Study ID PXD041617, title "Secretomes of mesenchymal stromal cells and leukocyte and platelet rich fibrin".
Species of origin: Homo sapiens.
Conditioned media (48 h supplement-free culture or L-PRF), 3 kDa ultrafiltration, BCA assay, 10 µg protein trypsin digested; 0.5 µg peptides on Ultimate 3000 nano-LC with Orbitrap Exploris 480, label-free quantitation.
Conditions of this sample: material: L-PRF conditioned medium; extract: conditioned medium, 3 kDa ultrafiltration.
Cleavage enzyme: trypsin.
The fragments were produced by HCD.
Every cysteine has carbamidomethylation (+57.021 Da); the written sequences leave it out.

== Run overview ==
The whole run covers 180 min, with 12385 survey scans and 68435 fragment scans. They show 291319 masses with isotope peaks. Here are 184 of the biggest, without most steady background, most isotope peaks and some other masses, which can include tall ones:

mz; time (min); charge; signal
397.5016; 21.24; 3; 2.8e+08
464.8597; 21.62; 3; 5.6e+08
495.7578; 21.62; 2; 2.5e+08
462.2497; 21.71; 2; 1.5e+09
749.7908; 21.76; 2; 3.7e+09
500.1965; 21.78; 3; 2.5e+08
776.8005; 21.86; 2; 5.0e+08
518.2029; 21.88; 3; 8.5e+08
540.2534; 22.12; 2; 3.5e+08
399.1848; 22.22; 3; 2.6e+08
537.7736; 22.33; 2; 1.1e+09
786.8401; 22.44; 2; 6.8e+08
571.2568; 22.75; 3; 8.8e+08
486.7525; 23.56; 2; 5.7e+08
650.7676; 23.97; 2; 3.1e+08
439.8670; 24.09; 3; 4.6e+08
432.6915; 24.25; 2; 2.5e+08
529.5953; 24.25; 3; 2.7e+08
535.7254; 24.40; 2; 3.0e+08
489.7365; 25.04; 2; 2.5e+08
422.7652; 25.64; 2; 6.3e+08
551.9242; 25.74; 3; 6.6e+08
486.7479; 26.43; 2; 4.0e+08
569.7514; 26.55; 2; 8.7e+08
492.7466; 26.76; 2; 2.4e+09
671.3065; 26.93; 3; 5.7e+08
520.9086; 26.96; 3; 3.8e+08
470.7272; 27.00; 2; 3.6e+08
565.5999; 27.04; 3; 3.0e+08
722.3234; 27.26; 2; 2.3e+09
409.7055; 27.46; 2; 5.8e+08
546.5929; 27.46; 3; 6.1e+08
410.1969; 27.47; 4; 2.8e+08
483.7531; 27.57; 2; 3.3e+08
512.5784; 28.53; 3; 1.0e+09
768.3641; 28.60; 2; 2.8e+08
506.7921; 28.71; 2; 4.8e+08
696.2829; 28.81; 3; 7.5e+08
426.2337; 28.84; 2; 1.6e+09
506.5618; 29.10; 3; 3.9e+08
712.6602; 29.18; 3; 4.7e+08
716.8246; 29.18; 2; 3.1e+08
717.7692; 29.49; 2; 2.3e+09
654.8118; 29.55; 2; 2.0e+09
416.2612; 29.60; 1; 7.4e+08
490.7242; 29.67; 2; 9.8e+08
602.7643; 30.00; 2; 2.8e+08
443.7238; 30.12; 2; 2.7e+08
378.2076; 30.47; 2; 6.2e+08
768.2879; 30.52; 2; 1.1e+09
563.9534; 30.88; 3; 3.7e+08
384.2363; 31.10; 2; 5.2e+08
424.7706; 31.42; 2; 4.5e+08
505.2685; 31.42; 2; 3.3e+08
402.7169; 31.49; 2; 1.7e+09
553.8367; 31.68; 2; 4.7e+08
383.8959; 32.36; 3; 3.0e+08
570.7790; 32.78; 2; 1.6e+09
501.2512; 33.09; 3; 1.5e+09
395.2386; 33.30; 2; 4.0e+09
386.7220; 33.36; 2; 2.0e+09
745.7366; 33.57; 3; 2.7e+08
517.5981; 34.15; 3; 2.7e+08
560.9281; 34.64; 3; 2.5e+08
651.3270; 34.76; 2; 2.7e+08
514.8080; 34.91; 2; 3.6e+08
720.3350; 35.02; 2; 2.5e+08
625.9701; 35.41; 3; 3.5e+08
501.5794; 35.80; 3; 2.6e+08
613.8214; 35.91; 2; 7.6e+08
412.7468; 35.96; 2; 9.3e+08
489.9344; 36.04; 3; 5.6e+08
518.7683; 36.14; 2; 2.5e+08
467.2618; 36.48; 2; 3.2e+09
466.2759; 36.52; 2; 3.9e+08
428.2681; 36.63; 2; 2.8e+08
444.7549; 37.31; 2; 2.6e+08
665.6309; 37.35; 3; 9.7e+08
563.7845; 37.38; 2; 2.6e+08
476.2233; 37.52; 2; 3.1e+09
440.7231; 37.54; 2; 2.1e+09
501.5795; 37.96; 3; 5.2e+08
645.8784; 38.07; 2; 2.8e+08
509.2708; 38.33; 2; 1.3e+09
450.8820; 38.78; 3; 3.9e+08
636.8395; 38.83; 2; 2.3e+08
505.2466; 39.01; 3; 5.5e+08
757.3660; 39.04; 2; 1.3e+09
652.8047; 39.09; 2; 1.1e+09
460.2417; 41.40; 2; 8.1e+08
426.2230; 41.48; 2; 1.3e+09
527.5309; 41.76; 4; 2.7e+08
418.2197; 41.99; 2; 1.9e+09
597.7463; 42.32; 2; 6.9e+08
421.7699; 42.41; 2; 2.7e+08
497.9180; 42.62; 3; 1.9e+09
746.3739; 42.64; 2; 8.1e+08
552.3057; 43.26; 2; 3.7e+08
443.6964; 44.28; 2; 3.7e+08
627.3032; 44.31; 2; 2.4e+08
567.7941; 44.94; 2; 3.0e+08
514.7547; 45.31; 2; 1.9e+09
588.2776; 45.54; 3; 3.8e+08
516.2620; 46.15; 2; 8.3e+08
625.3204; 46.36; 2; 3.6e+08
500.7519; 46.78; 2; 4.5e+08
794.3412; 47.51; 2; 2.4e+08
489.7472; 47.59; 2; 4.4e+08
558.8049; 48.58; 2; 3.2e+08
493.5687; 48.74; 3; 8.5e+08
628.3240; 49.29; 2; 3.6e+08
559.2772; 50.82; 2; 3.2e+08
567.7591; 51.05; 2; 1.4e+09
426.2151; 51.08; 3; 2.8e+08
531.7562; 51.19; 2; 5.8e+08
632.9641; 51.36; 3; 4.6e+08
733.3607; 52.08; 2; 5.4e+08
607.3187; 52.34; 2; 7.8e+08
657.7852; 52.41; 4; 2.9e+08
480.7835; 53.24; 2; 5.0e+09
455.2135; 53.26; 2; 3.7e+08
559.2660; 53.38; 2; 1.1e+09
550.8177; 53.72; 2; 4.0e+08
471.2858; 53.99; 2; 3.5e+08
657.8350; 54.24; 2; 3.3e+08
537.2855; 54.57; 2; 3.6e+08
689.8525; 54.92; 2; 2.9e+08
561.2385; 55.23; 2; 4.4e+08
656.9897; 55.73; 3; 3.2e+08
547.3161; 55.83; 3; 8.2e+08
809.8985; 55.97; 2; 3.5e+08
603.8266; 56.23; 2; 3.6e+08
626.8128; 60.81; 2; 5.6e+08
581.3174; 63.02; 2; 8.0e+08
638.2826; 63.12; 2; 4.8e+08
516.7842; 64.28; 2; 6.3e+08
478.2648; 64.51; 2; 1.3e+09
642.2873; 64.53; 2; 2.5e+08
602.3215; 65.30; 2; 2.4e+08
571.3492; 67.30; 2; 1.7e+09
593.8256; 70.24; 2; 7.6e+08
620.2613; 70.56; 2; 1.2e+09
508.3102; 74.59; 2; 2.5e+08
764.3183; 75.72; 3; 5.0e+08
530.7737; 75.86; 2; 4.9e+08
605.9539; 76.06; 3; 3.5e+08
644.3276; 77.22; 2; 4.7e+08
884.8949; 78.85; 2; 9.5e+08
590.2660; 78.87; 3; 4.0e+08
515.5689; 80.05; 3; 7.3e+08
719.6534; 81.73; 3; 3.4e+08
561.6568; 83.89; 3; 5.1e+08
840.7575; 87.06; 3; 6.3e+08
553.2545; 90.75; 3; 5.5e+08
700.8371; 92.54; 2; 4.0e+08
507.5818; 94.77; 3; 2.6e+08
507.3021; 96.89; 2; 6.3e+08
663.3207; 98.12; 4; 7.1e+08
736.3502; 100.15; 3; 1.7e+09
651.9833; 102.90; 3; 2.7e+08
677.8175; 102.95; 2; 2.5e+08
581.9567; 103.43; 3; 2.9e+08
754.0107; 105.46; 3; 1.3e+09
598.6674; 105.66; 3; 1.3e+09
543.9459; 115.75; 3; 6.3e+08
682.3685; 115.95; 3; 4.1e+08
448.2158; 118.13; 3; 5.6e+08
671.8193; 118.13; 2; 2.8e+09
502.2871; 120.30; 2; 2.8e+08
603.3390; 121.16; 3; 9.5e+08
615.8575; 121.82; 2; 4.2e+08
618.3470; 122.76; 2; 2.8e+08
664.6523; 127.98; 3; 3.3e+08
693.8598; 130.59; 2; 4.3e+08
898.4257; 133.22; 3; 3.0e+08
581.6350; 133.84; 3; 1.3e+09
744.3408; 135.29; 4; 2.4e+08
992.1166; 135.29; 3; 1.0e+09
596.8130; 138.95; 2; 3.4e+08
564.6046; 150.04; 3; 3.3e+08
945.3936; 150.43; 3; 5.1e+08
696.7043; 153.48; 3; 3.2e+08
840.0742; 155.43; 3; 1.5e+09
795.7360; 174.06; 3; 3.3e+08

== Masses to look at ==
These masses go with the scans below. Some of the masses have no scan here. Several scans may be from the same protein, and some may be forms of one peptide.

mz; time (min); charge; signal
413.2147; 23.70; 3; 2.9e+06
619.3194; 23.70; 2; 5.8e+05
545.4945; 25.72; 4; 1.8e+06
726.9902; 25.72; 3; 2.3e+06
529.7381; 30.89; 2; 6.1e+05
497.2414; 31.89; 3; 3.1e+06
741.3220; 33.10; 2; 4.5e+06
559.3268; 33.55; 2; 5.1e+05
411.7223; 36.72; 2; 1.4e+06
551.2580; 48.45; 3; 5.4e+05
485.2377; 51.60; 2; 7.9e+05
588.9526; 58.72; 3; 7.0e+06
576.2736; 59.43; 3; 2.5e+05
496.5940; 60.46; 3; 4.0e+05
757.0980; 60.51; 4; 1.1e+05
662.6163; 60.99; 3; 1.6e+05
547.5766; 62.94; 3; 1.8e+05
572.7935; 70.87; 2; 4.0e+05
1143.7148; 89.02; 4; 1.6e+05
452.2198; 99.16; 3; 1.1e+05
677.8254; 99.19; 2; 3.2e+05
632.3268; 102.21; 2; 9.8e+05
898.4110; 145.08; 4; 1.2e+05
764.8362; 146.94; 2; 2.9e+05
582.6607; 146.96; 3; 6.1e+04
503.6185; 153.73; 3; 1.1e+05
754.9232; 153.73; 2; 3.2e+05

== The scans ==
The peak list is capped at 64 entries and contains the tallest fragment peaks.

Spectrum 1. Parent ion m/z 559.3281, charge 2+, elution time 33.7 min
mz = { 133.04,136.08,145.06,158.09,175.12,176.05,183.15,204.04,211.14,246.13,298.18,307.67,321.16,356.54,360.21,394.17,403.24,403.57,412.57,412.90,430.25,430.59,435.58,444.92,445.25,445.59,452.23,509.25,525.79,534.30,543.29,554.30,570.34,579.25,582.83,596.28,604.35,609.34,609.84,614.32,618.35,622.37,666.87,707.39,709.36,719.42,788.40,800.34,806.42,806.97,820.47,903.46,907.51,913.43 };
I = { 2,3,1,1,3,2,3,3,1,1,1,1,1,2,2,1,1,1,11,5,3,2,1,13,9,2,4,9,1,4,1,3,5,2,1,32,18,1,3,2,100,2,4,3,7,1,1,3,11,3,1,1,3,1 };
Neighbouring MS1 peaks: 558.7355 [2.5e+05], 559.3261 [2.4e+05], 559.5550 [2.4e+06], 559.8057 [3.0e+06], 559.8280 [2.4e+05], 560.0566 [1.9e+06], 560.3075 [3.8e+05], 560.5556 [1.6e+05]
Putative IDs:
* PLSIHPQGIR - 0.75
Protein: Coagulation factor V (F5, P12259), if the peptide is right
What each peak is: 158.09 is y1-NH3 | 175.12 is y1 | 183.15 is a2 | 211.14 is b2 | 298.18 is b3 | 445.25 is y8-H2O++ | 570.34 is y5 | 707.39 is y6 | 820.47 is y7 | 907.51 is y8

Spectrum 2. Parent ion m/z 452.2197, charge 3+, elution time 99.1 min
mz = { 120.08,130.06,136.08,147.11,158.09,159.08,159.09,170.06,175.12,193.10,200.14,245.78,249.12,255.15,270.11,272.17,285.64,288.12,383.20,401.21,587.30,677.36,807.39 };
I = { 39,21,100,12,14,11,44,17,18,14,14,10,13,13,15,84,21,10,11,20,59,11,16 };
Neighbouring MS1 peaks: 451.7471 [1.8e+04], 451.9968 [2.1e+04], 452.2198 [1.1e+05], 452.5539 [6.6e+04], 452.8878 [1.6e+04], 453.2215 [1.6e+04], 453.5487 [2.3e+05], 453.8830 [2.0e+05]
Putative IDs:
* ASEFLGYWEPR - 0.99
Protein: Coagulation factor V (F5, P12259)
What each peak is: 120.08 is imm(F) | 136.08 is imm(Y) | 158.09 is y1-NH3 | 159.08 is b2 | 159.09 is imm(W) | 175.12 is y1 | 255.15 is y2-NH3 | 270.11 is b3-H2O | 272.17 is y2 | 285.64 is y4-NH3++ | 288.12 is b3 | 383.20 is y3-H2O | 401.21 is y3 | 587.30 is y4 | 807.39 is y6

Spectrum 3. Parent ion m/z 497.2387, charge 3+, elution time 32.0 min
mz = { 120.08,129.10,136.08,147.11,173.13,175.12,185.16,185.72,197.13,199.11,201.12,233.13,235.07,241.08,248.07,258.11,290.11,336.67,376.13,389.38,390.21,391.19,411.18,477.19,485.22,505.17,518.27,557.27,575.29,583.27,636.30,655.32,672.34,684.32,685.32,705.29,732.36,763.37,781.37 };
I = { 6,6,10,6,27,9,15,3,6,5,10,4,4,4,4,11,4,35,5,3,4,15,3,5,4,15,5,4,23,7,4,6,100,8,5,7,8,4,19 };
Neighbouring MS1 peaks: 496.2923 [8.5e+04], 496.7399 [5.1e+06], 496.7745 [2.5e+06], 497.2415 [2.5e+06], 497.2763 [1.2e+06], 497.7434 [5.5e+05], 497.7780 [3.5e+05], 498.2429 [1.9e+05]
Putative IDs:
* SISCQEIPGQQSR - 0.99
Protein: Properdin (CFP, P27918)
What each peak is: 173.13 is a2 | 175.12 is y1 | 201.12 is b2 | 248.07 is int(SC) | 258.11 is int(QE) | 336.67 is y6++ | 376.13 is int(SCQ) | 390.21 is y3 | 505.17 is int(SCQE) | 518.27 is y4 | 557.27 is y5-H2O | 575.29 is y5 | 655.32 is y6-NH3 | 672.34 is y6 | 705.29 is b6

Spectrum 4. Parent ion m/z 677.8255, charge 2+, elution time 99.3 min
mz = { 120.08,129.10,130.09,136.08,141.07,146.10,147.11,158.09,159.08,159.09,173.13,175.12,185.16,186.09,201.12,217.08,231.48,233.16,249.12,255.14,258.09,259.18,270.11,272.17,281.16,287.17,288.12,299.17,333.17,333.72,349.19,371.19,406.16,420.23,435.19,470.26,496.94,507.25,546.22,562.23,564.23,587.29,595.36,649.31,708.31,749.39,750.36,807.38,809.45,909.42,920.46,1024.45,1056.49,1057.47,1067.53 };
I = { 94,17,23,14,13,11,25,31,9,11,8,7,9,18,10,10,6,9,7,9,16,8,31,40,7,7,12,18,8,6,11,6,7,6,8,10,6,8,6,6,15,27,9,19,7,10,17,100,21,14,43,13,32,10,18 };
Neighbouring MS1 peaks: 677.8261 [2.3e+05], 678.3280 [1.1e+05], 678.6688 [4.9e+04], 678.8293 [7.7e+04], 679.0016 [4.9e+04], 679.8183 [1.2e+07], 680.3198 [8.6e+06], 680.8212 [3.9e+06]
The same neutral mass as scan 2, in a different charge state and at about the same time. Shared peaks include that scan's b2, b3, y1, y2, y4 and y6.
Putative IDs:
* ASEFLGYWEPR - 0.99
Protein: Coagulation factor V (F5, P12259)
What each peak is: 120.08 is imm(F) | 136.08 is imm(Y) | 141.07 is b2-H2O | 158.09 is y1-NH3 | 159.08 is b2 | 159.09 is imm(W) | 175.12 is y1 | 217.08 is int(SE) | 255.14 is y2-NH3 | 270.11 is b3-H2O | 272.17 is y2 | 288.12 is b3 | 435.19 is b4 | 587.29 is y4 | 750.36 is y5 | 807.38 is y6 | 920.46 is y7 | 1067.53 is y8

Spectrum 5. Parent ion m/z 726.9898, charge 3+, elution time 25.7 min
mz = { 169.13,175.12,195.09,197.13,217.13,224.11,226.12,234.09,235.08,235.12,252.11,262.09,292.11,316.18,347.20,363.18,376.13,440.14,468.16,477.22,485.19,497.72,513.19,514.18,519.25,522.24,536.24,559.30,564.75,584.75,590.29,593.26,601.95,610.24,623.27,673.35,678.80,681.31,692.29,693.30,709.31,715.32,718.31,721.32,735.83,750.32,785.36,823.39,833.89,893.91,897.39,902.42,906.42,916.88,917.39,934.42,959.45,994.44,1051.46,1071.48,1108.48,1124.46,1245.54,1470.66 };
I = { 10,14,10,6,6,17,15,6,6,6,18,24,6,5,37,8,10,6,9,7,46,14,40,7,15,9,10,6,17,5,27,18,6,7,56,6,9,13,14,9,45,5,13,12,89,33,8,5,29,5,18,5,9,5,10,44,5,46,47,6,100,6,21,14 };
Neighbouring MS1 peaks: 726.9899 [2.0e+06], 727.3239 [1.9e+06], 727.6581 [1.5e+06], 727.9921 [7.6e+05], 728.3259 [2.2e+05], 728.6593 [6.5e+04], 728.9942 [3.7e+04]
Putative IDs:
* TCNHPVPQHGGPFCAGDATR - 0.99
Protein: Properdin (CFP, P27918)
What each peak is: 169.13 is int(PV-CO) | 175.12 is y1 | 195.09 is int(HG) | 197.13 is int(PV) | 224.11 is int(NH-CO) | 226.12 is int(PQ) | 234.09 is a2 | 235.12 is int(HP) | 252.11 is int(NH) | 262.09 is b2 | 347.20 is y3 | 363.18 is int(PQH) | 376.13 is b3 | 477.22 is int(PQHGG) | 485.19 is a4 | 497.72 is y9++ | 513.19 is b4 | 519.25 is y5 | 536.24 is b9++ | 559.30 is int(PVPQH) | 564.75 is b10++ | 584.75 is b11-NH3++ | 590.29 is y6 | 593.26 is b11++ | 601.95 is y17+++ | 610.24 is b5 | 623.27 is y12++ | 678.80 is y13-NH3++ | 681.31 is a6 | 693.30 is y19+++ | 709.31 is b6 | 721.32 is parent-NH3+++ | 735.83 is y14++ | 750.32 is y7 | 785.36 is y15++ | 833.89 is y16++ | 893.91 is y17-NH3++ | 897.39 is y8 | 902.42 is y17++ | 906.42 is a8 | 916.88 is b17++ | 917.39 is b8-NH3 | 934.42 is b8 | 994.44 is y9 | 1051.46 is y10 | 1071.48 is b9 | 1108.48 is y11 | 1245.54 is y12 | 1470.66 is y14

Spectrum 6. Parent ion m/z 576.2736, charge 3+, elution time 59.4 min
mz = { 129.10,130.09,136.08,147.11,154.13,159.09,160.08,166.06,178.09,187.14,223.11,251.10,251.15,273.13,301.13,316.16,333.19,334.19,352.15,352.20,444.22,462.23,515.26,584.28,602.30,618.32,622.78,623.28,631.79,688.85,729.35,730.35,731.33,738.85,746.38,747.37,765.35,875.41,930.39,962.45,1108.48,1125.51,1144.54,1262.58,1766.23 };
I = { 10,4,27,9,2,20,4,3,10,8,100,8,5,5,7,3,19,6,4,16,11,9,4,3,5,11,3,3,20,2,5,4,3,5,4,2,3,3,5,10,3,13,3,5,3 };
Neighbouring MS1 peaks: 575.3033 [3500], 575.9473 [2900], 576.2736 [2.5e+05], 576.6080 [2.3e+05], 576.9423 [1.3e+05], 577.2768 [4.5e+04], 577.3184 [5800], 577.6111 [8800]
Putative IDs:
* SYTIHYSEQGVEWK - 0.99
Protein: Coagulation factor V (F5, P12259)
What each peak is: 129.10 is y1-H2O | 130.09 is y1-NH3 | 136.08 is imm(Y) | 147.11 is y1 | 159.09 is imm(W) | 223.11 is a2 | 251.10 is b2 | 251.15 is int(IH) | 273.13 is int(HY-CO) | 301.13 is int(HY) | 316.16 is y2-NH3 | 333.19 is y2 | 352.15 is b3 | 352.20 is int(TIH) | 444.22 is y3-H2O | 462.23 is y3 | 515.26 is int(YTIH) | 584.28 is b5-H2O | 602.30 is b5 | 618.32 is y5 | 622.78 is y10-H2O++ | 623.28 is y10-NH3++ | 631.79 is y10++ | 729.35 is y6-NH3 | 730.35 is y12-NH3++ | 738.85 is y12++ | 746.38 is y6 | 765.35 is b6 | 962.45 is y8 | 1108.48 is y9-NH3 | 1125.51 is y9 | 1262.58 is y10

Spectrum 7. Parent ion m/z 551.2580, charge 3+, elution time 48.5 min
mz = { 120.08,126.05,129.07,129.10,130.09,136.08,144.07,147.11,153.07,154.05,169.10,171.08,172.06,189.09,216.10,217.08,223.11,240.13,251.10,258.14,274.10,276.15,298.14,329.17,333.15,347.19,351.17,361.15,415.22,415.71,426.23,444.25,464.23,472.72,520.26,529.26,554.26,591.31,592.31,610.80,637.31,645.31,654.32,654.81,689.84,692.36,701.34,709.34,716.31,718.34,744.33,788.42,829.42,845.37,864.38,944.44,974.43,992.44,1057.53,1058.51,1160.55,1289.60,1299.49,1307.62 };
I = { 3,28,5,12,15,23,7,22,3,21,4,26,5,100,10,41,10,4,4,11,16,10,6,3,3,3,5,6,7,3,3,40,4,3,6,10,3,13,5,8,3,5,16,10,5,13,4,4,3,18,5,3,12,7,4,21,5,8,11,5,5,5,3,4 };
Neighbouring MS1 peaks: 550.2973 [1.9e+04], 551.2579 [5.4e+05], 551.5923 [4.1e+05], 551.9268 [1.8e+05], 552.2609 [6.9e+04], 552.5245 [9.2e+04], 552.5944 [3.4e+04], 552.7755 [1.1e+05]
Putative IDs:
* SEGASYLDHTFPAEK - 0.99
Protein: Coagulation factor V (F5, P12259)
What each peak is: 120.08 is imm(F) | 129.07 is int(GA) | 129.10 is y1-H2O | 130.09 is y1-NH3 | 136.08 is imm(Y) | 147.11 is y1 | 169.10 is int(PA) | 189.09 is a2 | 216.10 is int(GAS) | 217.08 is b2 | 223.11 is int(SY-CO) | 251.10 is int(SY) | 258.14 is y2-H2O | 274.10 is b3 | 276.15 is y2 | 298.14 is int(PAE) | 347.19 is y3 | 415.22 is y7++ | 426.23 is y4-H2O | 444.25 is y4 | 472.72 is y8++ | 520.26 is y9-H2O++ | 529.26 is y9++ | 591.31 is y5 | 610.80 is y10++ | 645.31 is y11-H2O++ | 654.32 is y11++ | 689.84 is y12++ | 692.36 is y6 | 709.34 is y13-H2O++ | 718.34 is y13++ | 744.33 is b14-H2O++ | 829.42 is y7 | 944.44 is y8 | 1057.53 is y9 | 1289.60 is y11-H2O | 1307.62 is y11

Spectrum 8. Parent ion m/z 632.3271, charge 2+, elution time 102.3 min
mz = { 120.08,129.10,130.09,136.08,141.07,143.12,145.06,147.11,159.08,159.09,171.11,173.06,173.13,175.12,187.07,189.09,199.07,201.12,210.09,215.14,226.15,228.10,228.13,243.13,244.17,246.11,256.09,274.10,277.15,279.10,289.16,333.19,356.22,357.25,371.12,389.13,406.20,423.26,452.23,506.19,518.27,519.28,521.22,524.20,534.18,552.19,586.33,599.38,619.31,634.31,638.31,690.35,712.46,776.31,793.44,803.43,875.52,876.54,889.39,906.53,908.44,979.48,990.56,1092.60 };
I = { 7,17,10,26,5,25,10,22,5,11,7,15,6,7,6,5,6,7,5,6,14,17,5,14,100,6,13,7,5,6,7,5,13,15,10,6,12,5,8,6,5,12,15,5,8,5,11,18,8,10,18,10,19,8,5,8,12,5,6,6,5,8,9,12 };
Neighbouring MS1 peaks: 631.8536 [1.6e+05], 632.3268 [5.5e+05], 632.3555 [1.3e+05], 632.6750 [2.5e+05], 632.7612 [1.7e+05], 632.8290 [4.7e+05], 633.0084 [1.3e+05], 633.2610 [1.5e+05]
Putative IDs:
* DGTDYIEIIPK - 0.99
Protein: Coagulation factor V (F5, P12259)
What each peak is: 129.10 is y1-H2O | 130.09 is y1-NH3 | 136.08 is imm(Y) | 141.07 is int(GT-H2O) | 145.06 is a2 | 147.11 is y1 | 159.08 is int(GT) | 173.06 is b2 | 215.14 is int(IE-CO) | 226.15 is y2-H2O | 243.13 is int(IE) | 244.17 is y2 | 246.11 is a3 | 256.09 is b3-H2O | 274.10 is b3 | 277.15 is int(YI) | 279.10 is int(DY) | 356.22 is int(IEI) | 357.25 is y3 | 371.12 is b4-H2O | 389.13 is b4 | 406.20 is int(YIE) | 519.28 is int(YIEI) | 521.22 is int(DYIE) | 524.20 is a5 | 534.18 is b5-H2O | 552.19 is b5 | 599.38 is y5 | 712.46 is y6 | 776.31 is b7-H2O | 875.52 is y7 | 889.39 is b8-H2O | 990.56 is y8

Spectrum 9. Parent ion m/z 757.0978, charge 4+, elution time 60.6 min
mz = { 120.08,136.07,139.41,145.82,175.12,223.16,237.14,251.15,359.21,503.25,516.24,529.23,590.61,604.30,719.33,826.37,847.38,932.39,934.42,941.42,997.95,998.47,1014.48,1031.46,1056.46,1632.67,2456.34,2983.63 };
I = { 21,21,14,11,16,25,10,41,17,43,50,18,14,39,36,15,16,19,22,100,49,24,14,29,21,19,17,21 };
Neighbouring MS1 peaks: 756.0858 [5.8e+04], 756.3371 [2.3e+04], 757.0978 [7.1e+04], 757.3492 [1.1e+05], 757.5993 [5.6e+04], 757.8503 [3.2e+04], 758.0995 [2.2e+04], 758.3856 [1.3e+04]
Putative IDs:
* HLSQDTGSPSGMRPWEDLPSQDTGSPSR - 0.90
Protein: Coagulation factor V (F5, P12259)
What each peak is: 175.12 is y1 | 223.16 is a2 | 251.15 is b2 | 359.21 is y3 | 503.25 is y5 | 516.24 is y10++ | 529.23 is int(PSQDT) | 604.30 is y6 | 719.33 is y7 | 826.37 is b8 | 847.38 is y8 | 932.39 is b17-H2O++ | 934.42 is y9 | 941.42 is b17++ | 997.95 is b18++ | 1031.46 is y10

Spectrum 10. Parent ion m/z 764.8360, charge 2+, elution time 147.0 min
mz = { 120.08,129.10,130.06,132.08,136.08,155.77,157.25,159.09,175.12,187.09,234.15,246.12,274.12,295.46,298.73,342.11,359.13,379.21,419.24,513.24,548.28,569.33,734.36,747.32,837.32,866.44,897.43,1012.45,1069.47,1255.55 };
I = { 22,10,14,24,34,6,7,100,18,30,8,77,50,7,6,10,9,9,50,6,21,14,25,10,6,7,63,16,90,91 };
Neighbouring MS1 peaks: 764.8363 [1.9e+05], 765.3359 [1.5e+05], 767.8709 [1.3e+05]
Putative IDs:
* SWWGDYWEPFR - 0.99
Protein: Coagulation factor V (F5, P12259)
What each peak is: 120.08 is imm(F) | 136.08 is imm(Y) | 159.09 is imm(W) | 175.12 is y1 | 246.12 is a2 | 274.12 is b2 | 359.13 is int(WGD) | 419.24 is y3 | 548.28 is y4 | 734.36 is y5 | 897.43 is y6 | 1012.45 is y7 | 1069.47 is y8 | 1255.55 is y9

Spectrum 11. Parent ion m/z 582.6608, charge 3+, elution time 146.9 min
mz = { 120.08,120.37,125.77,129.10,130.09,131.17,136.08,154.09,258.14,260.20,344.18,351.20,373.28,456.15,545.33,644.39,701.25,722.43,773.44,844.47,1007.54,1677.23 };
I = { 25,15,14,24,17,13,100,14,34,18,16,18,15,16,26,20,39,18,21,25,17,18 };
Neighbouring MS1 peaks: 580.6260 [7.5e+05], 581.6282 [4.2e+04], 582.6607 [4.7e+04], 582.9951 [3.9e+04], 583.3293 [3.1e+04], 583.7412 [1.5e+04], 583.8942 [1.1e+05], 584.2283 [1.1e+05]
Putative IDs:
* SGLLGPTLYAEVGDIIK - 0.99
Protein: Coagulation factor V (F5, P12259)
What each peak is: 129.10 is y1-H2O | 130.09 is y1-NH3 | 136.08 is imm(Y) | 258.14 is b3 | 260.20 is y2 | 373.28 is y3 | 545.33 is y5 | 644.39 is y6 | 773.44 is y7 | 844.47 is y8 | 1007.54 is y9

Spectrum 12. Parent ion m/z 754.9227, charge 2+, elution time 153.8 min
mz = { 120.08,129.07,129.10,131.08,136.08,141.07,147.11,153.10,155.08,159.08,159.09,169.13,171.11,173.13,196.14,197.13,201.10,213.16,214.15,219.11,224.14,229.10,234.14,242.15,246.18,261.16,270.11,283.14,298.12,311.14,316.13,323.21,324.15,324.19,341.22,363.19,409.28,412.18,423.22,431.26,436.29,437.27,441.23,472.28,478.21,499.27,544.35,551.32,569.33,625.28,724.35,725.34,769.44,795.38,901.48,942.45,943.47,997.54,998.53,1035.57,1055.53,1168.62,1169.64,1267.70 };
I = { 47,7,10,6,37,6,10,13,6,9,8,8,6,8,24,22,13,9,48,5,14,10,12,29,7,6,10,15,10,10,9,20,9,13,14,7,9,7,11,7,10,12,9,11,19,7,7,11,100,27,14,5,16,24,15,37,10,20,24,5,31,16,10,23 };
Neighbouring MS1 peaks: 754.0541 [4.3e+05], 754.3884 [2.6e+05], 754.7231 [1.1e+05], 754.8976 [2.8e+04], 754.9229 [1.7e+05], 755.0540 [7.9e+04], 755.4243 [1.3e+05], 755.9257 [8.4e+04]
Putative IDs:
* QIVLLFAVFDESK - 0.99
Protein: Coagulation factor V (F5, P12259)
What each peak is: 120.08 is imm(F) | 129.10 is y1-H2O | 147.11 is y1 | 171.11 is int(AV) | 213.16 is int(IV) | 214.15 is a2 | 219.11 is int(FA) | 224.14 is b2-H2O | 234.14 is y2 | 242.15 is b2 | 261.16 is int(LF) | 323.21 is b3-H2O | 324.19 is b3-NH3 | 341.22 is b3 | 363.19 is y3 | 431.26 is int(LFAV) | 436.29 is b4-H2O | 437.27 is b4-NH3 | 478.21 is y4 | 625.28 is y5 | 724.35 is y6 | 795.38 is y7 | 942.45 is y8 | 1055.53 is y9 | 1168.62 is y10 | 1267.70 is y11
Further peaks fit a co-eluting peptide: GTEAAGAMFLEAIPMSIPPEVK (3+, m/z 753.72): 159.08 is b2 | 246.18 is y2 | 472.28 is y4 | 569.33 is y5 | 769.44 is y7 | 997.54 is y9

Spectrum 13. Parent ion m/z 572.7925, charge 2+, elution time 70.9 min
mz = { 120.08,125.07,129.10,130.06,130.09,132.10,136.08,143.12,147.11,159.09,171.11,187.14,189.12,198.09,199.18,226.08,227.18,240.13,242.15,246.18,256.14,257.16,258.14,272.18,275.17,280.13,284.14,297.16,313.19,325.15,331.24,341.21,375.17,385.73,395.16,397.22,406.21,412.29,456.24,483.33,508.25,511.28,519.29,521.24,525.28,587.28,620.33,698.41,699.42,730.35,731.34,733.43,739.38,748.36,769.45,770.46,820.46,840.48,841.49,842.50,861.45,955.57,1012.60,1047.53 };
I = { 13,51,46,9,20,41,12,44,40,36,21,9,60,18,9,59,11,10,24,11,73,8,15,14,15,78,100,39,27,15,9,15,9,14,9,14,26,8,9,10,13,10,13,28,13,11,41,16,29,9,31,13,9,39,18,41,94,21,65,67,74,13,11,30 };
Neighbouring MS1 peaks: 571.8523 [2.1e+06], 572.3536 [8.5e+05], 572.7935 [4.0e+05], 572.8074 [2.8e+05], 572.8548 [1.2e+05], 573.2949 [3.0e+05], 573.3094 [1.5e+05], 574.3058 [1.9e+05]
Putative IDs:
* PWIQVDMQK - 0.99
Protein: Coagulation factor V (F5, P12259)
What each peak is: 129.10 is y1-H2O | 130.09 is y1-NH3 | 147.11 is y1 | 159.09 is imm(W) | 256.14 is a2 | 258.14 is y2-NH3 | 275.17 is y2 | 284.14 is b2 | 397.22 is b3 | 406.21 is y3 | 456.24 is int(IQVD) | 521.24 is y4 | 525.28 is b4 | 730.35 is y6-H2O | 731.34 is y6-NH3 | 739.38 is b6 | 748.36 is y6 | 861.45 is y7 | 1047.53 is y8

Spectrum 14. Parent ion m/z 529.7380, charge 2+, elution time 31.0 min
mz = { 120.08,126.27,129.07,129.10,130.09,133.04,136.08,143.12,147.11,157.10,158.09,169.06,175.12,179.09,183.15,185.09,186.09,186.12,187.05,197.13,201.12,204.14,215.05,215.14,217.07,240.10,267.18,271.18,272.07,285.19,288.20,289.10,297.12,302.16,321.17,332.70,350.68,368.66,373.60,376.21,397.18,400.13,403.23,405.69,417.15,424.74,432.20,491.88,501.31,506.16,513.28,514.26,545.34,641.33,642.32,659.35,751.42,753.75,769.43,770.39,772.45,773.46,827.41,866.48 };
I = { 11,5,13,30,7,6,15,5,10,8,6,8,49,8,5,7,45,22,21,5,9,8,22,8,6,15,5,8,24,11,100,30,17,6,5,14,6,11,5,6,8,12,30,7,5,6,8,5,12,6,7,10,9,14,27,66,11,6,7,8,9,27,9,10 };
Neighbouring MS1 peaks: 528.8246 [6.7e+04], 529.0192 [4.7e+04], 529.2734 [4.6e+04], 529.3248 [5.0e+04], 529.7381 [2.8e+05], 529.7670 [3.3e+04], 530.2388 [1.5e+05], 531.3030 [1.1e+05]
Putative IDs:
* CAGQ[Ammonia-loss]QQDIR - 0.70
Protein: Properdin (CFP, P27918), if the peptide is right
What each peak is: 129.07 is int(AG) | 133.04 is a1 | 158.09 is y1-NH3 | 169.06 is int(GQ[Ammonia-loss]) | 175.12 is y1 | 240.10 is int(Q[Ammonia-loss]Q) | 271.18 is y2-NH3 | 288.20 is y2 | 289.10 is b3 | 297.12 is int(GQ[Ammonia-loss]Q) | 321.17 is y5-H2O++ | 400.13 is b4 | 403.23 is y3 | 405.69 is y7-NH3++ | 513.28 is y4-H2O | 514.26 is y4-NH3 | 641.33 is y5-H2O | 642.32 is y5-NH3 | 659.35 is y5 | 827.41 is y7

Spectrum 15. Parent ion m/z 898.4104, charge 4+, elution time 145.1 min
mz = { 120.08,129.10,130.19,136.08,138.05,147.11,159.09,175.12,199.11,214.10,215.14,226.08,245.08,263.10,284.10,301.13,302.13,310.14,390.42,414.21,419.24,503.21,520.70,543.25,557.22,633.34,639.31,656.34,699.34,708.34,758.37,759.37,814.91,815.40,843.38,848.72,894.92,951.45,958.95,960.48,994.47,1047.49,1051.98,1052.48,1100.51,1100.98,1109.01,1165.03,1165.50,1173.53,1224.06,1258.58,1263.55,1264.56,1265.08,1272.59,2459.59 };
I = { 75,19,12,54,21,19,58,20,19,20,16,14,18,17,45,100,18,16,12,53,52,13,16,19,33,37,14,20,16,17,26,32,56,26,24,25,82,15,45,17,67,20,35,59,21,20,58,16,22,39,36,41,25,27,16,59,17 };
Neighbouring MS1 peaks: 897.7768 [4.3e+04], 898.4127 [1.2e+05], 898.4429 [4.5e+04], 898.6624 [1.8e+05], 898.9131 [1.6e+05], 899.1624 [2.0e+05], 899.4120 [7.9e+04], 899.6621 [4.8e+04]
Putative IDs:
* WNILEFDEPTENDAQCLTRPYYSDVDIMR - 0.99
Protein: Coagulation factor V (F5, P12259)
What each peak is: 120.08 is imm(F) | 136.08 is imm(Y) | 159.09 is imm(W) | 175.12 is y1 | 199.11 is int(PT) | 215.14 is int(LT) | 245.08 is int(DE) | 263.10 is int(FD) | 284.10 is b2-NH3 | 301.13 is b2 | 414.21 is b3 | 419.24 is y3 | 557.22 is int(PTEND) | 633.34 is y5 | 639.31 is b5-NH3 | 656.34 is b5 | 699.34 is y11-NH3++ | 758.37 is y12++ | 814.91 is y13++ | 848.72 is y21+++ | 894.92 is y14++ | 958.95 is y15++ | 994.47 is y16++ | 1047.49 is b8 | 1051.98 is y17++ | 1052.48 is y17++ isotope | 1100.51 is y18-NH3++ | 1109.01 is y18++ | 1165.03 is y19-NH3++ | 1173.53 is y19++ | 1224.06 is y20++ | 1258.58 is y10 | 1263.55 is y21-H2O++ | 1272.59 is y21++

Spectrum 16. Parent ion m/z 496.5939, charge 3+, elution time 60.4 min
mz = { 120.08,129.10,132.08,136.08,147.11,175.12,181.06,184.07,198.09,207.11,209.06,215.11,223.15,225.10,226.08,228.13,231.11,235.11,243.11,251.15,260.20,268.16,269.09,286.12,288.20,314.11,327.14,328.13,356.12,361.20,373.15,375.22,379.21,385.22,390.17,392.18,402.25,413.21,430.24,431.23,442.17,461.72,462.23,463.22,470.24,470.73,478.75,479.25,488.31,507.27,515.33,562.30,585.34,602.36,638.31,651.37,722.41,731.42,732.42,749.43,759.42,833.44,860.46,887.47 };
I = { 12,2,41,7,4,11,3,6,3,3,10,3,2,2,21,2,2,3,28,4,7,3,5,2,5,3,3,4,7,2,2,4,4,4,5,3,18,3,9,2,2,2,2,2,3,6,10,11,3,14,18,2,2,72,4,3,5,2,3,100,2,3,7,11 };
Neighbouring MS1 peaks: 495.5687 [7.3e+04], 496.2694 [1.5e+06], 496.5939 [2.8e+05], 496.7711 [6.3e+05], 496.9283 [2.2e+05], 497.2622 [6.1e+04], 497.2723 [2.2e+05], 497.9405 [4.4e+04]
Putative IDs:
* HLQAGMQAYIDIK - 0.90
Protein: Coagulation factor V (F5, P12259)
What each peak is: 129.10 is y1-H2O | 136.08 is imm(Y) | 147.11 is y1 | 223.15 is a2 | 251.15 is b2 | 260.20 is y2 | 361.20 is b3-H2O | 375.22 is y3 | 379.21 is b3 | 413.21 is y11+++ | 488.31 is y4 | 507.27 is b5 | 638.31 is b6 | 651.37 is y5 | 722.41 is y6 | 833.44 is y7-NH3
Further peaks fit a co-eluting peptide: NQFSLNLR (2+, m/z 496.27): 175.12 is y1 | 243.11 is b2 | 288.20 is y2 | 390.17 is b3 | 402.25 is y3 | 515.33 is y4 | 602.36 is y5 | 749.43 is y6

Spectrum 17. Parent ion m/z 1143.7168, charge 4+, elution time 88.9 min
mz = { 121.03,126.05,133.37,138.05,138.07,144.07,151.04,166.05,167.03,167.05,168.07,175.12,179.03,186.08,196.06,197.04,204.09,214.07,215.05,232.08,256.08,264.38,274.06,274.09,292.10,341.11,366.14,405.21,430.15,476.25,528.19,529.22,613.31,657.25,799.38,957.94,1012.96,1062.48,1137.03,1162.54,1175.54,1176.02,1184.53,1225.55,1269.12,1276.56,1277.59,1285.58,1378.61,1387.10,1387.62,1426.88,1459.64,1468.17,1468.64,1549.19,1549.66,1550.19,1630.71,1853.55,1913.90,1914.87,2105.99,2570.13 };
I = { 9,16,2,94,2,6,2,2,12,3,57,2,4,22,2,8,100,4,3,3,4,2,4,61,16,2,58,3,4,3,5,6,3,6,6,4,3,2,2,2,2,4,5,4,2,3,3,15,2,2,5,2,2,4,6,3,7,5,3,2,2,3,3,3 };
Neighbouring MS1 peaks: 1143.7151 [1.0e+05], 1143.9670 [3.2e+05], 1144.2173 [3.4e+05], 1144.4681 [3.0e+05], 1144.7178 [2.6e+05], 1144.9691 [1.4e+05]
Putative IDs:
* EDNAVQPN[Glycan:HexNAc4Hex5NeuAc2]SSYTYVWHATER - 0.90
Protein: Coagulation factor V (F5, P12259)
What each peak is: 138.05 is HexNAc fragment oxonium | 144.07 is HexNAc fragment oxonium | 168.07 is HexNAc-2H2O oxonium | 175.12 is y1 | 186.08 is HexNAc-H2O oxonium | 204.09 is HexNAc oxonium | 274.09 is NeuAc-H2O oxonium | 292.10 is NeuAc oxonium | 341.11 is b3-H2O | 366.14 is HexHexNAc oxonium | 405.21 is y3 | 430.15 is b4 | 476.25 is y4 | 528.19 is Hex2HexNAc oxonium | 529.22 is b5 | 613.31 is y5 | 657.25 is HexHexNAcNeuAc oxonium | 799.38 is y6 | 1285.58 is Y1++ | 1387.10 is Y2++ | 1468.17 is Y3++ | 1549.19 is Y4++ | 2105.99 is y18-NH3 | 2570.13 is Y1

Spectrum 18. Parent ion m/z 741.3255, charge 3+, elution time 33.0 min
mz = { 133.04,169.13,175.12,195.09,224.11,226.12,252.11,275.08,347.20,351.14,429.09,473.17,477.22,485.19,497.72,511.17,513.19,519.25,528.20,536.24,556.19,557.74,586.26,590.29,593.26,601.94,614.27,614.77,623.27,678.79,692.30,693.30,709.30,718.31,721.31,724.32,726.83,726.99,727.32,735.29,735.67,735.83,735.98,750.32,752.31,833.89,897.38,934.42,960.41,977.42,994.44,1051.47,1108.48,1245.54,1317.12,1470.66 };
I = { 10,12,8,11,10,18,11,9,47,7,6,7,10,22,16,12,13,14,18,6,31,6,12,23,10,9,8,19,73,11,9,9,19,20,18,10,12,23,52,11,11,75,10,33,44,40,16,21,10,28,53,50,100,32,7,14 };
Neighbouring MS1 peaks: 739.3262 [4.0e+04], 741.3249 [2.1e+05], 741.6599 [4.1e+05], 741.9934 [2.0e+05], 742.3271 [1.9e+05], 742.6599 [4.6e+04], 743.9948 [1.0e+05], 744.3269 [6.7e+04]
Relative to scan 5, the neutral mass is about 43.01 Da heavier. Recurring here: scan 5's y9++, y10, y11, y12, y12++, y14, y14++ and y16++. Moved by the same mass, divided by the ion's charge: scan 5's b4 to 556.19, b6 to 752.31, b8 to 977.42, b9++ to 557.74, b10++ to 586.26.
Putative IDs:
* [Carbamyl]-TCNHPVPQHGGPFCAGDATR - 0.80
Protein: Properdin (CFP, P27918), if the peptide is right
What each peak is: 133.04 is imm(C(cam)) | 175.12 is y1 | 195.09 is int(HG) | 224.11 is int(NH-CO) | 226.12 is int(PQ) | 252.11 is int(NH) | 275.08 is int(CN) | 347.20 is y3 | 477.22 is int(PQHGG) | 497.72 is y9++ | 519.25 is y5 | 528.20 is a4 | 556.19 is b4 | 557.74 is b9++ | 586.26 is b10++ | 590.29 is y6 | 614.27 is y12-H2O++ | 614.77 is b11++ | 623.27 is y12++ | 678.79 is y13-NH3++ | 724.32 is a6 | 726.83 is y14-H2O++ | 727.32 is y14-NH3++ | 735.29 is b6-NH3 | 735.83 is y14++ | 750.32 is y7 | 752.31 is b6 | 833.89 is y16++ | 897.38 is y8 | 960.41 is b8-NH3 | 977.42 is b8 | 994.44 is y9 | 1051.47 is y10 | 1108.48 is y11 | 1245.54 is y12 | 1470.66 is y14

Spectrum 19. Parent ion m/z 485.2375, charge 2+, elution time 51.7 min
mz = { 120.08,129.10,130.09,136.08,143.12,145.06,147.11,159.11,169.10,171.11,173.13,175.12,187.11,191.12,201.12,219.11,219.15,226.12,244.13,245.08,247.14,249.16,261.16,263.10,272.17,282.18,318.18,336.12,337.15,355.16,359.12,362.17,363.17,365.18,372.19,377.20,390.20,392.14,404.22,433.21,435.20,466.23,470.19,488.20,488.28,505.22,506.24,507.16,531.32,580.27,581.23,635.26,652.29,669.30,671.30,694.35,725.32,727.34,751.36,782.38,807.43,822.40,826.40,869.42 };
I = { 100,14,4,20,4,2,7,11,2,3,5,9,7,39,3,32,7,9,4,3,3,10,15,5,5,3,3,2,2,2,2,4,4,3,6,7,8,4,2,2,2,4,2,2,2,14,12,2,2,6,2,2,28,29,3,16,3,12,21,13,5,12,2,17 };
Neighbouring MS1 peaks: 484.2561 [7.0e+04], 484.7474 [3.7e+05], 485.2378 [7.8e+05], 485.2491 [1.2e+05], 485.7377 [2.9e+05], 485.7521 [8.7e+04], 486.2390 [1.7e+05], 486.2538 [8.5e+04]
Putative IDs:
* FAVFDENK - 0.99
Protein: Coagulation factor V (F5, P12259)
What each peak is: 120.08 is imm(F) | 129.10 is y1-H2O | 130.09 is y1-NH3 | 143.12 is int(AV-CO) | 147.11 is y1 | 171.11 is int(AV) | 191.12 is a2 | 219.11 is b2 | 244.13 is y2-NH3 | 245.08 is int(DE) | 247.14 is int(VF) | 261.16 is y2 | 263.10 is int(FD) | 318.18 is b3 | 362.17 is int(VFD) | 372.19 is y3-H2O | 390.20 is y3 | 392.14 is int(FDE) | 433.21 is int(AVFD) | 488.20 is y4-NH3 | 505.22 is y4 | 635.26 is y5-NH3 | 652.29 is y5 | 751.36 is y6 | 822.40 is y7

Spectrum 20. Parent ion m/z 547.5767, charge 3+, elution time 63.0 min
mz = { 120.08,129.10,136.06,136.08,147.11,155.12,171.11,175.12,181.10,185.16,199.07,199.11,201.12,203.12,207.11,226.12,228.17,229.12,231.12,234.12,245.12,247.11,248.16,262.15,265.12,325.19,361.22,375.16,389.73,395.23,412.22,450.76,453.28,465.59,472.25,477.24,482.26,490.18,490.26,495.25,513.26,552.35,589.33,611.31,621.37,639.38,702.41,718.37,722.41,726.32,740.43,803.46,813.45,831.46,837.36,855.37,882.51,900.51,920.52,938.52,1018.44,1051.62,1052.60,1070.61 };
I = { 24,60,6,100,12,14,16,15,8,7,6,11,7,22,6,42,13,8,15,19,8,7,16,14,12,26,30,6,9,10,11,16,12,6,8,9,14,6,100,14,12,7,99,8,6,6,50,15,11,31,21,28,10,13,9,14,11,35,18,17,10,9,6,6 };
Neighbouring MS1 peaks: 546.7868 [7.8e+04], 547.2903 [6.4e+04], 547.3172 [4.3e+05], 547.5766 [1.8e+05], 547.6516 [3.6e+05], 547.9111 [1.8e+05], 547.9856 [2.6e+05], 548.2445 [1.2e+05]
Putative IDs:
* VMYTQYEDESFTK - 0.99
Protein: Coagulation factor V (F5, P12259)
What each peak is: 120.08 is imm(F) | 129.10 is y1-H2O | 136.08 is imm(Y) | 147.11 is y1 | 203.12 is a2 | 231.12 is b2 | 248.16 is y2 | 395.23 is y3 | 482.26 is y4 | 611.31 is y5 | 726.32 is y6 | 837.36 is y7-H2O | 855.37 is y7 | 1018.44 is y8
Further peaks fit a co-eluting peptide: KVPQVSTPTLVEVSR (3+, m/z 547.32): 175.12 is y1 | 228.17 is b2 | 262.15 is y2 | 361.22 is y3 | 453.28 is b4 | 490.26 is y4 | 552.35 is b5 | 589.33 is y5 | 639.38 is b6 | 702.41 is y6 | 740.43 is b7 | 803.46 is y7 | 900.51 is y8

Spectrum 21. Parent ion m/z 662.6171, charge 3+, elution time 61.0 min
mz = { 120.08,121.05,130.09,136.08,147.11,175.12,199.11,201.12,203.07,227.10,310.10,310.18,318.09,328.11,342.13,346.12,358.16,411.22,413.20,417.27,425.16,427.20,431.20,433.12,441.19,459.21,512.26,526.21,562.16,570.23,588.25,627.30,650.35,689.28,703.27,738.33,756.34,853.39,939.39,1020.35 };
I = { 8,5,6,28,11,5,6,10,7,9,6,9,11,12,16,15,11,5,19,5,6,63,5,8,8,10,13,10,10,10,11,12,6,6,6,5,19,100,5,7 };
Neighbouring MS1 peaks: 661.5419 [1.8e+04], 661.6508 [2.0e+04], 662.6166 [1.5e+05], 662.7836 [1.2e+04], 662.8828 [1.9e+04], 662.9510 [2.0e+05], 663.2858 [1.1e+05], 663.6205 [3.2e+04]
Putative IDs:
* ETDIEDSDDIPEDTTYK - 0.99
Protein: Coagulation factor V (F5, P12259)
What each peak is: 130.09 is y1-NH3 | 136.08 is imm(Y) | 147.11 is y1 | 199.11 is int(PE-CO) | 203.07 is int(DS) | 227.10 is int(PE) | 310.18 is y2 | 318.09 is int(DSD) | 328.11 is b3-H2O | 342.13 is int(PED) | 346.12 is b3 | 358.16 is int(DIE) | 411.22 is y3 | 427.20 is y7++ | 433.12 is int(DSDD) | 441.19 is b4-H2O | 459.21 is b4 | 512.26 is y4 | 570.23 is b5-H2O | 588.25 is b5 | 627.30 is y5 | 703.27 is b6 | 738.33 is y6-H2O | 756.34 is y6 | 853.39 is y7 | 1020.35 is b9

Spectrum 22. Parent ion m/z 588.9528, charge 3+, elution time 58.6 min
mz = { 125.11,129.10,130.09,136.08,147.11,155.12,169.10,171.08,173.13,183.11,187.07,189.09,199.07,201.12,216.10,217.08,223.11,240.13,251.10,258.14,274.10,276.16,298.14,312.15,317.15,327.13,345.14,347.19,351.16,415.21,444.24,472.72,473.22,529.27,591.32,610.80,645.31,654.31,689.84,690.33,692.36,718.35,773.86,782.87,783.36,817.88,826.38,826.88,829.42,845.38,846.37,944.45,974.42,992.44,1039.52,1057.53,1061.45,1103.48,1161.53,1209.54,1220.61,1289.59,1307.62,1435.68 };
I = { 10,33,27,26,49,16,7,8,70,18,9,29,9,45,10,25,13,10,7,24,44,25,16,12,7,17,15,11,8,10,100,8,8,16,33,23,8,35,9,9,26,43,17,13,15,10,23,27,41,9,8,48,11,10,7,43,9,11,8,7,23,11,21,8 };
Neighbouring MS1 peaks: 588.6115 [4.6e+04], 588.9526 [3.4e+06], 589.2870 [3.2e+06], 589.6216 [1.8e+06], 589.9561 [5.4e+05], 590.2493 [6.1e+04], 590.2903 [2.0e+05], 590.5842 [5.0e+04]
Relative to scan 7, the neutral mass is about 113.08 Da heavier. Shared peaks include scan 7's y8++, y9, y9++, y10++, y11, y11++, y12++ and y13++.
Putative IDs:
* LSEGASYLDHTFPAEK - 0.99
Protein: Coagulation factor V (F5, P12259)
What each peak is: 129.10 is y1-H2O | 130.09 is y1-NH3 | 136.08 is imm(Y) | 147.11 is y1 | 169.10 is int(PA) | 173.13 is a2 | 183.11 is b2-H2O | 187.07 is int(EG) | 189.09 is int(SE-CO) | 199.07 is int(SE-H2O) | 201.12 is b2 | 216.10 is int(GAS) | 217.08 is int(SE) | 223.11 is int(SY-CO) | 251.10 is int(SY) | 258.14 is y2-H2O | 274.10 is int(SEG) | 276.16 is y2 | 298.14 is int(PAE) | 312.15 is b3-H2O | 345.14 is int(SEGA) | 347.19 is y3 | 415.21 is y7++ | 444.24 is y4 | 472.72 is y8++ | 473.22 is y8++ isotope | 529.27 is y9++ | 591.32 is y5 | 610.80 is y10++ | 645.31 is y11-H2O++ | 654.31 is y11++ | 689.84 is y12++ | 692.36 is y6 | 718.35 is y13++ | 773.86 is y14-H2O++ | 782.87 is y14++ | 783.36 is y14++ isotope | 817.88 is y15-NH3++ | 826.38 is y15++ | 829.42 is y7 | 944.45 is y8 | 1039.52 is y9-H2O | 1057.53 is y9 | 1220.61 is y10 | 1307.62 is y11 | 1435.68 is y13

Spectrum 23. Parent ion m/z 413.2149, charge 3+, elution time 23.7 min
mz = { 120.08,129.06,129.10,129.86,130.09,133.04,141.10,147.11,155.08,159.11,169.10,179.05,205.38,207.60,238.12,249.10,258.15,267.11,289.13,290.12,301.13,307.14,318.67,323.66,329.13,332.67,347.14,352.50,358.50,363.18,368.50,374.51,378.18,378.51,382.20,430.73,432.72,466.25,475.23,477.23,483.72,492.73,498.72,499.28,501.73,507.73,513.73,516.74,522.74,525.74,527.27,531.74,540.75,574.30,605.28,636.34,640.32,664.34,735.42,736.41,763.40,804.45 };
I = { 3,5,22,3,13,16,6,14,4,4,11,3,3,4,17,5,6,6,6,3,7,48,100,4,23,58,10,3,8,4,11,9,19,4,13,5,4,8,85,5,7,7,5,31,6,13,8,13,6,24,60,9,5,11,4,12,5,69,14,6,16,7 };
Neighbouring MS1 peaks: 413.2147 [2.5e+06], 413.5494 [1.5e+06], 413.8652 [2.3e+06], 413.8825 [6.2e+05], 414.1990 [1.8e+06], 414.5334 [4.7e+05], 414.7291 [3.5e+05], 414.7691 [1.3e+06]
Putative IDs:
* RPCLHVPACK - 0.99
Protein: Properdin (CFP, P27918)
What each peak is: 129.10 is y1-H2O | 130.09 is y1-NH3 | 133.04 is imm(C(cam)) | 141.10 is int(PA-CO) | 147.11 is y1 | 169.10 is int(PA) | 207.60 is b3++ | 238.12 is y4++ | 289.13 is y2-H2O | 290.12 is y2-NH3 | 307.14 is y2 | 323.66 is b5-H2O++ | 329.13 is int(PAC) | 332.67 is b5++ | 378.18 is y3 | 382.20 is b6++ | 430.73 is b7++ | 466.25 is b8++ | 475.23 is y4 | 499.28 is a4 | 527.27 is b4 | 574.30 is y5 | 636.34 is a5 | 664.34 is b5 | 763.40 is b6

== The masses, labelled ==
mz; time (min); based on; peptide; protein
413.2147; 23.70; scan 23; RPCLHVPACK; CFP
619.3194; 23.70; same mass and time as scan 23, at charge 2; RPCLHVPACK; CFP
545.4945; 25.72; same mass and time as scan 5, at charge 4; TCNHPVPQHGGPFCAGDATR; CFP
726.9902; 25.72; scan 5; TCNHPVPQHGGPFCAGDATR; CFP
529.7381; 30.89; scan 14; CAGQ[Ammonia-loss]QQDIR (uncertain); CFP, if the peptide is right
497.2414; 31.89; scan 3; SISCQEIPGQQSR; CFP
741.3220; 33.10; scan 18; [Carbamyl]-TCNHPVPQHGGPFCAGDATR (uncertain); CFP, if the peptide is right
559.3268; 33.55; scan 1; PLSIHPQGIR (uncertain); F5, if the peptide is right
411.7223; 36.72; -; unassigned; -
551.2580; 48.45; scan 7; SEGASYLDHTFPAEK; F5
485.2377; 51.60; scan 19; FAVFDENK; F5
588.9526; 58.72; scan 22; LSEGASYLDHTFPAEK; F5
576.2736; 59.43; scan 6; SYTIHYSEQGVEWK; F5
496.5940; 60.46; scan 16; HLQAGMQAYIDIK; F5
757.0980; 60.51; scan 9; HLSQDTGSPSGMRPWEDLPSQDTGSPSR; F5
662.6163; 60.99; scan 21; ETDIEDSDDIPEDTTYK; F5
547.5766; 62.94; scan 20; VMYTQYEDESFTK; F5
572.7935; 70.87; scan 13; PWIQVDMQK; F5
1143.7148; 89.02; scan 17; EDNAVQPN[Glycan:HexNAc4Hex5NeuAc2]SSYTYVWHATER; F5
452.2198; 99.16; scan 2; ASEFLGYWEPR; F5
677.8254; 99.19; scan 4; ASEFLGYWEPR; F5
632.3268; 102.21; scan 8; DGTDYIEIIPK; F5
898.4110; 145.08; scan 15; WNILEFDEPTENDAQCLTRPYYSDVDIMR; F5
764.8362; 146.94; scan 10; SWWGDYWEPFR; F5
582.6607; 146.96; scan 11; SGLLGPTLYAEVGDIIK; F5
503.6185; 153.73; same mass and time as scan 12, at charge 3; QIVLLFAVFDESK; F5
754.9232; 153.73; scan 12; QIVLLFAVFDESK; F5

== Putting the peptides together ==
- Scans 2, 4, 6, 7, 8, 9, 10, 11, 12, 13, 15, 16, 17, 19, 20, 21 and 22: 16 peptides of Coagulation factor V (F5, P12259). These scans cover residues 83-99, 122-137, 210-222, 315-327, 394-406, 485-513, 548-555, 893-920, 1518-1528, 1600-1616, 1696-1715, 1925-1935, 1961-1969, 2090-2100 and 2152-2165 of its 2224 residues. Scan 1 may belong here too.
- Scans 3, 5 and 23: 3 peptides of Properdin (CFP, P27918). These scans cover residues 283-302, 334-346 and 453-462 of its 469 residues. Scans 14 and 18 may belong here too.